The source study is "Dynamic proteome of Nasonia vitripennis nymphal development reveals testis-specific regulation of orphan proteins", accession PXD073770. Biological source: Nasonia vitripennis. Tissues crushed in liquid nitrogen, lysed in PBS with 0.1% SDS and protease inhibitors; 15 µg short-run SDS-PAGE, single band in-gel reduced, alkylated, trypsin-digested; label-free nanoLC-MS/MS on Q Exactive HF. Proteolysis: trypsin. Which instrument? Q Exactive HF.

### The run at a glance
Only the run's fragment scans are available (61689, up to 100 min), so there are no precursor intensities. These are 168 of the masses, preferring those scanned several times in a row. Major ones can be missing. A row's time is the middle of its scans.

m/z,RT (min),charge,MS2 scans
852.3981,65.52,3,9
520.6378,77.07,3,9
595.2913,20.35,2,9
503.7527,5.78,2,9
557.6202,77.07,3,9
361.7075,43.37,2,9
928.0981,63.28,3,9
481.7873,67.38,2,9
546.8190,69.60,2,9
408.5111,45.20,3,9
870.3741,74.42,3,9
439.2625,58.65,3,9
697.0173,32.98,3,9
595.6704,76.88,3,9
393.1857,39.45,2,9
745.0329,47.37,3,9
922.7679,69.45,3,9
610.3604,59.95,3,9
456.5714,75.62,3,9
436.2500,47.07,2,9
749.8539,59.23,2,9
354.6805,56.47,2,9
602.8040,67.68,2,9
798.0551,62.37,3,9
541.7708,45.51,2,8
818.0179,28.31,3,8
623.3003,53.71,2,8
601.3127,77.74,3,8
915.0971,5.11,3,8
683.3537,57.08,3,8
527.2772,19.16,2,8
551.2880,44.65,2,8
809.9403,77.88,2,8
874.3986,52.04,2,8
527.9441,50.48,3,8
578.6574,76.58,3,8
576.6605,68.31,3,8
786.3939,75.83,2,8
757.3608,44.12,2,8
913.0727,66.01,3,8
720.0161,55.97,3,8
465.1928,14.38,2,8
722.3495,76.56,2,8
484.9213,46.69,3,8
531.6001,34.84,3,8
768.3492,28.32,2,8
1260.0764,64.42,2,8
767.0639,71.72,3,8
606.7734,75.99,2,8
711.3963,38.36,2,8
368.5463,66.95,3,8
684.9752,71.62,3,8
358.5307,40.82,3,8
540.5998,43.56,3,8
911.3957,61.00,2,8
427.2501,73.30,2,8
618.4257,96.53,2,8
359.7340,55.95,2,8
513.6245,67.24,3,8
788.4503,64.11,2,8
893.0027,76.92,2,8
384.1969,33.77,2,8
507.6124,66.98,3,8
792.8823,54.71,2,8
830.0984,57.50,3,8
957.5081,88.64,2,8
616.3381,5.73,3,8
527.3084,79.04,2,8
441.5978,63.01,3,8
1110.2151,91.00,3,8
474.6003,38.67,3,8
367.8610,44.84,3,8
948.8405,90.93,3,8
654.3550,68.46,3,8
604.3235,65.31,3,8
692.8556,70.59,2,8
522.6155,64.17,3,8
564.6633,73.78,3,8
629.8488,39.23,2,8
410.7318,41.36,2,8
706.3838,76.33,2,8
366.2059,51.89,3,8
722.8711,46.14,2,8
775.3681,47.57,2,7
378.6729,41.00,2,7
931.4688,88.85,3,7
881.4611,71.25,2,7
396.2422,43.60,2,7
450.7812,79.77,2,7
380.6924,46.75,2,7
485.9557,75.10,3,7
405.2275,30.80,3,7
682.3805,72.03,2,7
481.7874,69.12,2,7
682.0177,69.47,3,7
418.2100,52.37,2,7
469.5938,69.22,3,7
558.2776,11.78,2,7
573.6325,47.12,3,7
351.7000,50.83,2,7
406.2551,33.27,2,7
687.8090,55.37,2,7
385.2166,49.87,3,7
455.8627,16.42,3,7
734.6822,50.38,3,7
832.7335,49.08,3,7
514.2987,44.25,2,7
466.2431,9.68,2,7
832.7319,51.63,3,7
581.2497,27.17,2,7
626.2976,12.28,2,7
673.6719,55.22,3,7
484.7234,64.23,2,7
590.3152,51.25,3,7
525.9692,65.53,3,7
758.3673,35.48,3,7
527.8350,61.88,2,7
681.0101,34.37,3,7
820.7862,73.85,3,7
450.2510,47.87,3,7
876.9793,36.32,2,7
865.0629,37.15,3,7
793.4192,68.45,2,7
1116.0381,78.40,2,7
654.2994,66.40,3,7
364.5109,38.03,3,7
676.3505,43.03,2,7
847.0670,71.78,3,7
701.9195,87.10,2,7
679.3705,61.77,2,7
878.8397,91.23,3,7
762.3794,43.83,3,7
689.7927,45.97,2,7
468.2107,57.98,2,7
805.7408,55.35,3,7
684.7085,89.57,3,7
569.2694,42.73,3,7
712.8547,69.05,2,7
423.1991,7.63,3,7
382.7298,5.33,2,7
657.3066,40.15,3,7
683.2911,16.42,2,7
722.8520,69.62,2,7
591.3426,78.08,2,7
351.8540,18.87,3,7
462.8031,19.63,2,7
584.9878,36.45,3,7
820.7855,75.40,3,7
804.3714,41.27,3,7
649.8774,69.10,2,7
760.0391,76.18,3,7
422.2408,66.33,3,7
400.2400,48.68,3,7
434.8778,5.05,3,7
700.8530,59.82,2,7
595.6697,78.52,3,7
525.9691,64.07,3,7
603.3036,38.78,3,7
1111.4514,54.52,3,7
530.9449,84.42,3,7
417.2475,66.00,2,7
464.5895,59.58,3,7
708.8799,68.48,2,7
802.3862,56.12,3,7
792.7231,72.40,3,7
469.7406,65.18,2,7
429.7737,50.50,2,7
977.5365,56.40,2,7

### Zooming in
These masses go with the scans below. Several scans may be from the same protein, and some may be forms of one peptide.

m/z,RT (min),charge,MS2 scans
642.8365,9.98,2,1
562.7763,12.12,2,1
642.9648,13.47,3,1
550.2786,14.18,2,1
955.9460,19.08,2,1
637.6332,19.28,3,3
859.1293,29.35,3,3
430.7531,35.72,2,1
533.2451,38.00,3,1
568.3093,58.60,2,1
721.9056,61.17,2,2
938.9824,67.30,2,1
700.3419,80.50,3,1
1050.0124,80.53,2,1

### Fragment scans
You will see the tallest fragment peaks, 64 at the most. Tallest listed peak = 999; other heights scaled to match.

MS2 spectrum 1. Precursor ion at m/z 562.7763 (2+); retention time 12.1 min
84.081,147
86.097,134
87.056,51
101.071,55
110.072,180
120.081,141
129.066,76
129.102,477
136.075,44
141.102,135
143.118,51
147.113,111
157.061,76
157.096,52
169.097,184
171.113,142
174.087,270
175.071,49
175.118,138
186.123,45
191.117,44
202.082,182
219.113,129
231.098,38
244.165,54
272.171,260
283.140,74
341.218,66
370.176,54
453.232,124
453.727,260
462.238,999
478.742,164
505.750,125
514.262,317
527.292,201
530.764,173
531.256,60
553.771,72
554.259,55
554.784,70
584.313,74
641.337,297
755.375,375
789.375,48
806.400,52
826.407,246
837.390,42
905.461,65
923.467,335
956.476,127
Identified fragments: a1+ at 87.056; internal PA-CO at 141.102; internal PA at 169.097; a2+ at 174.087; y1+ at 175.118; b2+ at 202.082; y2+ at 272.171; internal PAN at 283.140; b4+ at 370.176; y10-H2O++ at 453.232; y10-NH3++ at 453.727; y10++ at 462.238; y11++ at 505.750; y5+ at 527.292; prec-H2O++ at 553.771; prec-NH3++ at 554.259; y6+ at 584.313; y7+ at 641.337; y8+ at 755.375; y9+ at 826.407; y10-H2O+ at 905.461; y10+ at 923.467
Candidate: NSPANGGPGTPR
ID confidence: 0.99
From: LisH domain-containing protein (A0A7M7PV72)

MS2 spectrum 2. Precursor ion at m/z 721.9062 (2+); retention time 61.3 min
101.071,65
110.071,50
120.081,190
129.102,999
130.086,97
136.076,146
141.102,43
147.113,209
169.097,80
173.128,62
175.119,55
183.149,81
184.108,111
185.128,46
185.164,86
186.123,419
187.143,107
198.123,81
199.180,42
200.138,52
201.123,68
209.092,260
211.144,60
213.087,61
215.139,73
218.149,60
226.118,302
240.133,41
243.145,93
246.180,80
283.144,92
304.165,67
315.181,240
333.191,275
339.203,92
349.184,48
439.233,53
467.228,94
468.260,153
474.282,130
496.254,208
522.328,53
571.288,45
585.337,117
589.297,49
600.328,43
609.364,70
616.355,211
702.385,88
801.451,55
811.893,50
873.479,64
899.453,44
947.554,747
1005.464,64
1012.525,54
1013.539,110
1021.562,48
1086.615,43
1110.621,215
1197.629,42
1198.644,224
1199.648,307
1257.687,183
Identified fragments: imm(Q) at 101.071; imm(F) at 120.081; y1-H2O+ at 129.102; y1-NH3+ at 130.086; imm(Y) at 136.076; y1+ at 147.113; b2-NH3+ at 169.097; b2+ at 186.123; y2+ at 246.180; b3-H2O+ at 315.181; b3+ at 333.191; internal PQL at 339.203; internal KFY at 439.233; a4+ at 468.260; y8++ at 474.282; b4+ at 496.254; y4+ at 522.328; internal PQLSY at 589.297; y5+ at 609.364; internal PQLSYL at 702.385; y8+ at 947.554; y9+ at 1110.621; b10+ at 1197.629; y10+ at 1257.687
Candidate: GKFYPQLSYLVK
ID confidence: 0.99
From: Uncharacterized protein (A0A7M7Q0J5)

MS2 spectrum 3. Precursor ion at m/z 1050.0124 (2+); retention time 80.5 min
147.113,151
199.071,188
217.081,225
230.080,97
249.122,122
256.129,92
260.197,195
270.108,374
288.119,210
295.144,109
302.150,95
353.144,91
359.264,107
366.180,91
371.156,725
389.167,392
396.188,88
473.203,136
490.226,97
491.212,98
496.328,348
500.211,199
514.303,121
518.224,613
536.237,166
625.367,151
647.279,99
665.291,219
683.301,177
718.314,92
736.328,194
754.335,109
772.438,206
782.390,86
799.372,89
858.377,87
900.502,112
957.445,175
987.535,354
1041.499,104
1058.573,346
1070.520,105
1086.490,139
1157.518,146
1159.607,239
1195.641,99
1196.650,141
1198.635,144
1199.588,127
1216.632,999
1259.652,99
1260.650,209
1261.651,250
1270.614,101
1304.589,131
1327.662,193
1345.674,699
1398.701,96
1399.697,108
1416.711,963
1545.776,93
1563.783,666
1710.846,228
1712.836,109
Identified fragments: y1+ at 147.113; b2-H2O+ at 199.071; b2+ at 217.081; internal TF at 249.122; y2+ at 260.197; b3-H2O+ at 270.108; b3+ at 288.119; internal FF at 295.144; y3+ at 359.264; internal FFA at 366.180; b4-H2O+ at 371.156; b4+ at 389.167; internal TFF at 396.188; y4+ at 496.328; b5-H2O+ at 518.224; b5+ at 536.237; y5+ at 625.367; b6-H2O+ at 665.291; b6+ at 683.301; b7-H2O+ at 736.328; b7+ at 754.335; y6+ at 772.438; y14++ at 782.390; y7+ at 900.502; y8+ at 987.535; prec-NH3++ at 1041.499; y9+ at 1058.573; y10+ at 1159.607; y11-H2O+ at 1198.635; y11-NH3+ at 1199.588; y11+ at 1216.632; y12-H2O+ at 1327.662; y12+ at 1345.674; y13-H2O+ at 1398.701; y13-NH3+ at 1399.697; y13+ at 1416.711; y14-H2O+ at 1545.776; y14+ at 1563.783; y15+ at 1710.846
Candidate: DTATFFAEGTASQFEHVLK
ID confidence: 0.99
From: Uncharacterized protein (A0A7M7Q0J5)

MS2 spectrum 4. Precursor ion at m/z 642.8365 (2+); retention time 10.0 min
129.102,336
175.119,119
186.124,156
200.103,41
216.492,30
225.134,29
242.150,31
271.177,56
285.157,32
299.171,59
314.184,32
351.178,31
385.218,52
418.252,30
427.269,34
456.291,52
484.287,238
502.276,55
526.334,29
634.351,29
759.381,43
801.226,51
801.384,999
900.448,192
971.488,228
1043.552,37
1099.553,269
Identified fragments: y1+ at 175.119; b2+ at 186.124; internal QA at 200.103; b3-H2O+ at 225.134; b4+ at 314.184; b5+ at 385.218; a6+ at 456.291; b6+ at 484.287; y4+ at 502.276; y7+ at 801.384; y8+ at 900.448; y9+ at 971.488; y11+ at 1099.553
Candidate: GKGAAVPSDQQAR
ID confidence: 0.99
From: LisH domain-containing protein (A0A7M7PV72)
Probably co-isolated: IQGKVPEDSRR/2 at m/z 642.86, with b2+ at 242.150; b3+ at 299.171; y3+ at 418.252; b4+ at 427.269; b5+ at 526.334; y9+ at 1043.552

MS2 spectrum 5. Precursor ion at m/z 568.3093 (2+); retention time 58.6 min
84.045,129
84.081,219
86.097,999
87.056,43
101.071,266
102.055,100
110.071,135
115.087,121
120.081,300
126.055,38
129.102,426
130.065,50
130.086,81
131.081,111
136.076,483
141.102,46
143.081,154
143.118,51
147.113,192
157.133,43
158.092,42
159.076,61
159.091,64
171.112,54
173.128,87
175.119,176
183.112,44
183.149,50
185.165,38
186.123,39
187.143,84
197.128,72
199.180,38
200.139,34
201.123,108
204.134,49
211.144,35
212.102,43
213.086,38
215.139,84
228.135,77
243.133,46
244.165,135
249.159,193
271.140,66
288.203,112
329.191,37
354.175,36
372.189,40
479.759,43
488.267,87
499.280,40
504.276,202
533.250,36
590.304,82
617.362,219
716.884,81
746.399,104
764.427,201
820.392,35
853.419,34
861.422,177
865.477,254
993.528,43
Identified fragments: imm(E-H2O) at 84.045; imm(L/I) at 86.097; imm(Q) at 101.071; imm(E) at 102.055; a2+ at 115.087; imm(F) at 120.081; b2+ at 143.081; y1-NH3+ at 158.092; internal LS-CO at 173.128; y1+ at 175.119; internal LS-H2O at 183.112; internal LS at 201.123; internal EI-CO at 215.139; internal EI at 243.133; b3+ at 271.140; y2+ at 288.203; b4-H2O+ at 354.175; b4+ at 372.189; y8-H2O++ at 488.267; y4+ at 504.276; y5+ at 617.362; y6+ at 764.427; y7+ at 865.477; y8+ at 993.528
Candidate: AAQTFLSEIR
ID confidence: 0.99
From: LisH domain-containing protein (A0A7M7PV72)

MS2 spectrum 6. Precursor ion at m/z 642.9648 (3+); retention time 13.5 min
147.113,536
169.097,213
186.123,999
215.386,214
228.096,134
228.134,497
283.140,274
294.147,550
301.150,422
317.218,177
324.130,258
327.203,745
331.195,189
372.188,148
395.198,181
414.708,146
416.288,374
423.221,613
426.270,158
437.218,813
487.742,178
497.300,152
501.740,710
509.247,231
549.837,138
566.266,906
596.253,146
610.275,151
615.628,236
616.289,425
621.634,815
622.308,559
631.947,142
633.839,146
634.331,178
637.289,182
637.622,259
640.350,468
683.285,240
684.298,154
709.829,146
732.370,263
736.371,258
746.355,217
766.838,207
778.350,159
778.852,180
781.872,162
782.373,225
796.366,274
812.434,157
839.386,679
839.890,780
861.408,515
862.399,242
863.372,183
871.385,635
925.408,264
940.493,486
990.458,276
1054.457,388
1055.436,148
Identified fragments: y1+ at 147.113; b2-NH3+ at 169.097; b2+ at 186.123; internal LN at 228.134; b3-H2O+ at 283.140; y2+ at 294.147; b3+ at 301.150; internal DAH at 324.130; y3-CH4SO+ at 331.195; b4+ at 372.188; y3+ at 395.198; b8++ at 437.218; b9++ at 501.740; b5+ at 509.247; b10++ at 566.266; y9++ at 596.253; prec-CH4SO+++ at 621.634; prec-NH3+++ at 637.289; prec-NH3+++ 13C at 637.622; y5+ at 683.285; y11++ at 709.829; y6-CH4SO+ at 732.370; b7+ at 736.371; y12-CH4SO++ at 746.355; b13++ at 766.838; y12++ at 778.350; y12++ 13C at 778.852; y6+ at 796.366; y14-CH4SO++ at 839.386; y14-CH4SO++ 13C at 839.890; y7-CH4SO+ at 861.408; y14++ at 871.385; y7+ at 925.408; y8-CH4SO+ at 990.458; y8+ at 1054.457
Candidate: GKDAHLNHEELC[Carbamidomethyl]QTM[Oxidation]K
ID confidence: 0.99
From: Uncharacterized protein (A0A7M7Q0J5)
Probably co-isolated: SGTVQTAHTVAGR/2 at m/z 642.84, with y6+ at 640.350; b8+ at 782.373; y8+ at 812.434; y9+ at 940.493

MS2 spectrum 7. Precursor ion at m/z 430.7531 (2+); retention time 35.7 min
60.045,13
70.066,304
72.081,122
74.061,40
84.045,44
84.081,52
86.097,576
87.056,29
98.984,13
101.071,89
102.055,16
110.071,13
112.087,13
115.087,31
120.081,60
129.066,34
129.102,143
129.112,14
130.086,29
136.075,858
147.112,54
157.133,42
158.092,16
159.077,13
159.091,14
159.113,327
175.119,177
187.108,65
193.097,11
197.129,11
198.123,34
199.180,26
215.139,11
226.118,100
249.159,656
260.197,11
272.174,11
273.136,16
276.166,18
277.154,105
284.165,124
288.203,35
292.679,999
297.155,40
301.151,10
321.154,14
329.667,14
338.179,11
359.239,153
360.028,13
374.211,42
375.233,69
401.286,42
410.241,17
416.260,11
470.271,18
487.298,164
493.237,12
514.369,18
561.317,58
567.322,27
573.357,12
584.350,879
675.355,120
Identified fragments: imm(P) at 70.066; imm(Q-NH3) at 84.045; imm(L/I) at 86.097; imm(Q) at 101.071; imm(R-NH3) at 112.087; imm(R) at 129.112; imm(Y) at 136.075; y1-NH3+ at 158.092; y1+ at 175.119; internal PQ-CO at 198.123; internal PQ at 226.118; a2+ at 249.159; b2+ at 277.154; y5-NH3++ at 284.165; y2+ at 288.203; y5++ at 292.679; internal PQA at 297.155; y3+ at 359.239; b3+ at 374.211; internal PQAL at 410.241; y4-NH3+ at 470.271; y4+ at 487.298; y5-NH3+ at 567.322; y5+ at 584.350
Candidate: LYPQALR
ID confidence: 0.99
From: Uncharacterized protein (A0A7M7Q0J5)

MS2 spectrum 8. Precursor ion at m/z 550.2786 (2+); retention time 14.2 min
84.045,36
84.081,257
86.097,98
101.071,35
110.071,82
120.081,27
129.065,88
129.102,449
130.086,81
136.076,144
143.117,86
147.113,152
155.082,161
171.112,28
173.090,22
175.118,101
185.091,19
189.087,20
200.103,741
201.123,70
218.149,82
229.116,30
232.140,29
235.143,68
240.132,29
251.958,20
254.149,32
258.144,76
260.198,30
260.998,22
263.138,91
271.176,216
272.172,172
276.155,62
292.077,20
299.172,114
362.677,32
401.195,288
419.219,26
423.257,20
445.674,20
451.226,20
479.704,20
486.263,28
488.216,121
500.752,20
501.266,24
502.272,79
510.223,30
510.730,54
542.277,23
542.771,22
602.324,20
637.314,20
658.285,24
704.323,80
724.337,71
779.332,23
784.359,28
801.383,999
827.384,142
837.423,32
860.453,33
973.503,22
Against scan 4, this peptide measures about 185.12 Da lighter. The peaks in common include scan 4's y1+, y4+ and y7+. Moved by the same mass: that scan's b4+ to 129.065 (b2+ here), b5+ to 200.103 (b3+ here), b6+ to 299.172 (b4+ here).
Identified fragments: imm(Q-NH3) at 84.045; a2+ at 101.071; b2+ at 129.065; internal AV-CO at 143.117; internal AV at 171.112; y1+ at 175.118; internal PS at 185.091; b3+ at 200.103; a4+ at 271.176; b4+ at 299.172; y7++ at 401.195; y4+ at 502.272; y6+ at 704.323; y7-NH3+ at 784.359; y7+ at 801.383
Candidate: GAAVPSDQQAR
ID confidence: 0.99
From: LisH domain-containing protein (A0A7M7PV72)

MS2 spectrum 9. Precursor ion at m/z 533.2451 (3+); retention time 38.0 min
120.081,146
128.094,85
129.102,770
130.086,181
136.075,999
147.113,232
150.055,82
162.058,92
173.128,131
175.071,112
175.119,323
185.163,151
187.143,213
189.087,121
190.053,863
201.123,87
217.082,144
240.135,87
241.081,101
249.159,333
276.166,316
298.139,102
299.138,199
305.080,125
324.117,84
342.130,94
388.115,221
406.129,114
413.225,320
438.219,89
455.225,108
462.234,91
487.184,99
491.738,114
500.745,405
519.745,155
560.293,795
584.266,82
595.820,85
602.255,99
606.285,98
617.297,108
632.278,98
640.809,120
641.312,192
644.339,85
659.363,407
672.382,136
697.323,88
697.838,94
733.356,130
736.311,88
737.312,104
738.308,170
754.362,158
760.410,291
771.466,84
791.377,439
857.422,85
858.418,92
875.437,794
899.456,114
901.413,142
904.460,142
Identified fragments: no ion series assigned
Candidate: not identified

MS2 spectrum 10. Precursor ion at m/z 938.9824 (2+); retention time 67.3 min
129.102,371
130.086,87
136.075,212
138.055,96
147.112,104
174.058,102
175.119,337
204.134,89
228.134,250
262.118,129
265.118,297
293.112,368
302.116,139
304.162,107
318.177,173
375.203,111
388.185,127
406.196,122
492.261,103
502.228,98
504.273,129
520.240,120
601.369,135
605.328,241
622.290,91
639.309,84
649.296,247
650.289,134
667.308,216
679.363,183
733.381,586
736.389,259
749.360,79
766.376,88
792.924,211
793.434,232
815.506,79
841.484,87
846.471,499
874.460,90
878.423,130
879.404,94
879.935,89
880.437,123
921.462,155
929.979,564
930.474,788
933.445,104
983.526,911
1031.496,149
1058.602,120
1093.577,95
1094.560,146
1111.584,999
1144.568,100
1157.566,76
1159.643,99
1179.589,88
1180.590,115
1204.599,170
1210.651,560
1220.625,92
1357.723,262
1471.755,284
Identified fragments: imm(Y) at 136.075; y1+ at 175.119; internal LN at 228.134; internal NF at 262.118; a2+ at 265.118; b2+ at 293.112; y2+ at 304.162; internal LNF at 375.203; b3-H2O+ at 388.185; b3+ at 406.196; y8++ at 492.261; b4-H2O+ at 502.228; y4+ at 504.273; b4+ at 520.240; y5+ at 605.328; a5+ at 639.309; b5-H2O+ at 649.296; b5-NH3+ at 650.289; b5+ at 667.308; y11++ at 679.363; y6+ at 733.381; y12++ at 736.389; b6+ at 766.376; y13++ at 792.924; y7+ at 846.471; y14++ at 874.460; prec-H2O++ at 929.979; prec-NH3++ at 930.474; y8+ at 983.526; b8+ at 1031.496; y9-H2O+ at 1093.577; y9-NH3+ at 1094.560; y9+ at 1111.584; b9+ at 1144.568; y10+ at 1210.651; y11+ at 1357.723; y12+ at 1471.755
Candidate: EYLNFVQHIQTTVER
ID confidence: 0.99
From: Uncharacterized protein (A0A7M7Q0J5)

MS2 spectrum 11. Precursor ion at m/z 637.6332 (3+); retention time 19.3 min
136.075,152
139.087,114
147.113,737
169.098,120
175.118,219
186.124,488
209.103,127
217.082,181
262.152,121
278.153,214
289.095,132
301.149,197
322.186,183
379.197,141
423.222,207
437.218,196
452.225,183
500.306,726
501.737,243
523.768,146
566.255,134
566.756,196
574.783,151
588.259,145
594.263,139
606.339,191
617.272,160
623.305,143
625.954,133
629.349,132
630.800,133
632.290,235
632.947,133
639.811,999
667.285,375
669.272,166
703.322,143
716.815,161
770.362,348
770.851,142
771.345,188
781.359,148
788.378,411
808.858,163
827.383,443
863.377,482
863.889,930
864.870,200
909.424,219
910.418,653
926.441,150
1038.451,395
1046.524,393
Against scan 6, the neutral mass is about 15.99 Da lighter. Recurring here: that scan's b2+, b3+, b8++, b9++, b10++ and y1+. Moved by the same mass: scan 6's y2+ to 278.153, y3+ to 379.197, y5+ to 667.285, y7+ to 909.424, y8+ to 1038.451.
Identified fragments: y1+ at 147.113; b2-NH3+ at 169.098; b2+ at 186.124; y2+ at 278.153; b3+ at 301.149; internal AHL at 322.186; y3+ at 379.197; b8++ at 437.218; internal KDAH at 452.225; b9++ at 501.737; b10++ at 566.255; y9++ at 588.259; y5+ at 667.285; y12++ at 770.362; b14-NH3++ at 808.858; y14++ at 863.377; y7+ at 909.424; y8+ at 1038.451
Candidate: GKDAHLNHEELC[Carbamidomethyl]QTMK
ID confidence: 0.99
From: Uncharacterized protein (A0A7M7Q0J5)

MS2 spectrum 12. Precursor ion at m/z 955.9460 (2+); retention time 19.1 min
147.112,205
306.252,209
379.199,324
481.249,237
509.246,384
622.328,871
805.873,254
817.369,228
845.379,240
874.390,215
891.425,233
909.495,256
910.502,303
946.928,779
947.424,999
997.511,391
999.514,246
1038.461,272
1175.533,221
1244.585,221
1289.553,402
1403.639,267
Same neutral mass as scan 11, in a different charge state and at about the same time. Recurring here: scan 11's y1+, y3+ and y8+.
Identified fragments: y1+ at 147.112; y3+ at 379.199; a5+ at 481.249; b5+ at 509.246; b6+ at 622.328; y13++ at 805.873; b14++ at 817.369; b15-NH3++ at 874.390; prec-H2O++ at 946.928; prec-NH3++ at 947.424; y8+ at 1038.461; y9+ at 1175.533; b11+ at 1244.585; y10+ at 1289.553
Candidate: GKDAHLNHEELC[Carbamidomethyl]QTMK
ID confidence: 0.99
From: Uncharacterized protein (A0A7M7Q0J5)

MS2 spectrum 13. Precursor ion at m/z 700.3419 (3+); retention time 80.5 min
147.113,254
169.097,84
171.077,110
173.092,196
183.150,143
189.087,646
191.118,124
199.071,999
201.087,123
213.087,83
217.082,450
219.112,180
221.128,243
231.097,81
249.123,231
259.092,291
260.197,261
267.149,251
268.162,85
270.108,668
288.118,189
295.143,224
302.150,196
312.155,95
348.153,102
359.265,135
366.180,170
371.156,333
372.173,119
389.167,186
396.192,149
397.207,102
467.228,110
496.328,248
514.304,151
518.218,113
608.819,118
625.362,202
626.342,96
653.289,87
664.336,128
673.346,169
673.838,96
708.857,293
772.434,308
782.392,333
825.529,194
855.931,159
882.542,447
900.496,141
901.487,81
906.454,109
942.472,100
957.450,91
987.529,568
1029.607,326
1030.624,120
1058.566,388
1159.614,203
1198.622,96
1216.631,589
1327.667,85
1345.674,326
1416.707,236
Same neutral mass as scan 3, at another charge and at about the same time. Shared peaks include that scan's y7+, y8+, y9+, y10+, y11+, y12+, y13+ and y14++.
Identified fragments: y1+ at 147.113; internal TA at 173.092; a2+ at 189.087; internal FA-CO at 191.118; b2-H2O+ at 199.071; internal AE at 201.087; b2+ at 217.082; internal FA at 219.112; internal TF-CO at 221.128; internal TF at 249.123; y2+ at 260.197; internal FF-CO at 267.149; b3-H2O+ at 270.108; b3+ at 288.118; internal FF at 295.143; internal FAE at 348.153; y3+ at 359.265; internal FFA at 366.180; b4-H2O+ at 371.156; b4+ at 389.167; internal TFF at 396.192; internal ATFF at 467.228; y4+ at 496.328; b5-H2O+ at 518.218; y11++ at 608.819; y5+ at 625.362; y12-H2O++ at 664.336; y12++ at 673.346; y13++ at 708.857; y6+ at 772.434; y14++ at 782.392; y15++ at 855.931; y7+ at 900.496; y16++ at 906.454; y8+ at 987.529; y9+ at 1058.566; y10+ at 1159.614; y11-H2O+ at 1198.622; y11+ at 1216.631; y12-H2O+ at 1327.667; y12+ at 1345.674; y13+ at 1416.707
Candidate: DTATFFAEGTASQFEHVLK
ID confidence: 0.99
From: Uncharacterized protein (A0A7M7Q0J5)

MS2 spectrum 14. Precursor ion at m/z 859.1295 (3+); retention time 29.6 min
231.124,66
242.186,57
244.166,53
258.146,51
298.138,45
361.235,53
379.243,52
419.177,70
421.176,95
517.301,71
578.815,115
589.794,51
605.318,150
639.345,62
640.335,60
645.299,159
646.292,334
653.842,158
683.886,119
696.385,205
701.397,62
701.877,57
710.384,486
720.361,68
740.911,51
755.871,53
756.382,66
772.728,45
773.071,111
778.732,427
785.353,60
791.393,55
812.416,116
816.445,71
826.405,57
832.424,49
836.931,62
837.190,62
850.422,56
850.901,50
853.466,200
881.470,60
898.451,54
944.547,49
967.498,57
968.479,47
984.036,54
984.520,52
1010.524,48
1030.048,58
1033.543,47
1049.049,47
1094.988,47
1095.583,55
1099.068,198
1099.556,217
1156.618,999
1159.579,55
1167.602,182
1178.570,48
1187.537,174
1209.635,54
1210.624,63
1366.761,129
Identified fragments: no ion series assigned
Candidate: unidentified

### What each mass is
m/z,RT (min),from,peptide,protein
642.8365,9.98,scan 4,GKGAAVPSDQQAR,LisH domain-containing protein (A0A7M7PV72)
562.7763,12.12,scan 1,NSPANGGPGTPR,LisH domain-containing protein (A0A7M7PV72)
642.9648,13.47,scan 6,GKDAHLNHEELC[Carbamidomethyl]QTM[Oxidation]K,Uncharacterized protein (A0A7M7Q0J5)
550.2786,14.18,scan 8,GAAVPSDQQAR,LisH domain-containing protein (A0A7M7PV72)
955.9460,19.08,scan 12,GKDAHLNHEELC[Carbamidomethyl]QTMK,Uncharacterized protein (A0A7M7Q0J5)
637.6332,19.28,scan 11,GKDAHLNHEELC[Carbamidomethyl]QTMK,Uncharacterized protein (A0A7M7Q0J5)
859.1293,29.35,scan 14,not assigned,-
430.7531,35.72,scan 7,LYPQALR,Uncharacterized protein (A0A7M7Q0J5)
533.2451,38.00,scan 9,not assigned,-
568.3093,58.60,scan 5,AAQTFLSEIR,LisH domain-containing protein (A0A7M7PV72)
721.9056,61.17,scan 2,GKFYPQLSYLVK,Uncharacterized protein (A0A7M7Q0J5)
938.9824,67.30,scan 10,EYLNFVQHIQTTVER,Uncharacterized protein (A0A7M7Q0J5)
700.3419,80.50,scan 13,DTATFFAEGTASQFEHVLK,Uncharacterized protein (A0A7M7Q0J5)
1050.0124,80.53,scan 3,DTATFFAEGTASQFEHVLK,Uncharacterized protein (A0A7M7Q0J5)

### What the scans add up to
- Scans 1, 4, 5 and 8: 4 peptides of LisH domain-containing protein (A0A7M7PV72). These scans cover residues 5-17, 36-45 and 387-398 of its 453 residues.
- Scans 2, 3, 6, 7, 10, 11, 12 and 13: 5 peptides of Uncharacterized protein (A0A7M7Q0J5). These scans cover residues 6-31, 64-79, 85-96 and 170-184 of its 378 residues.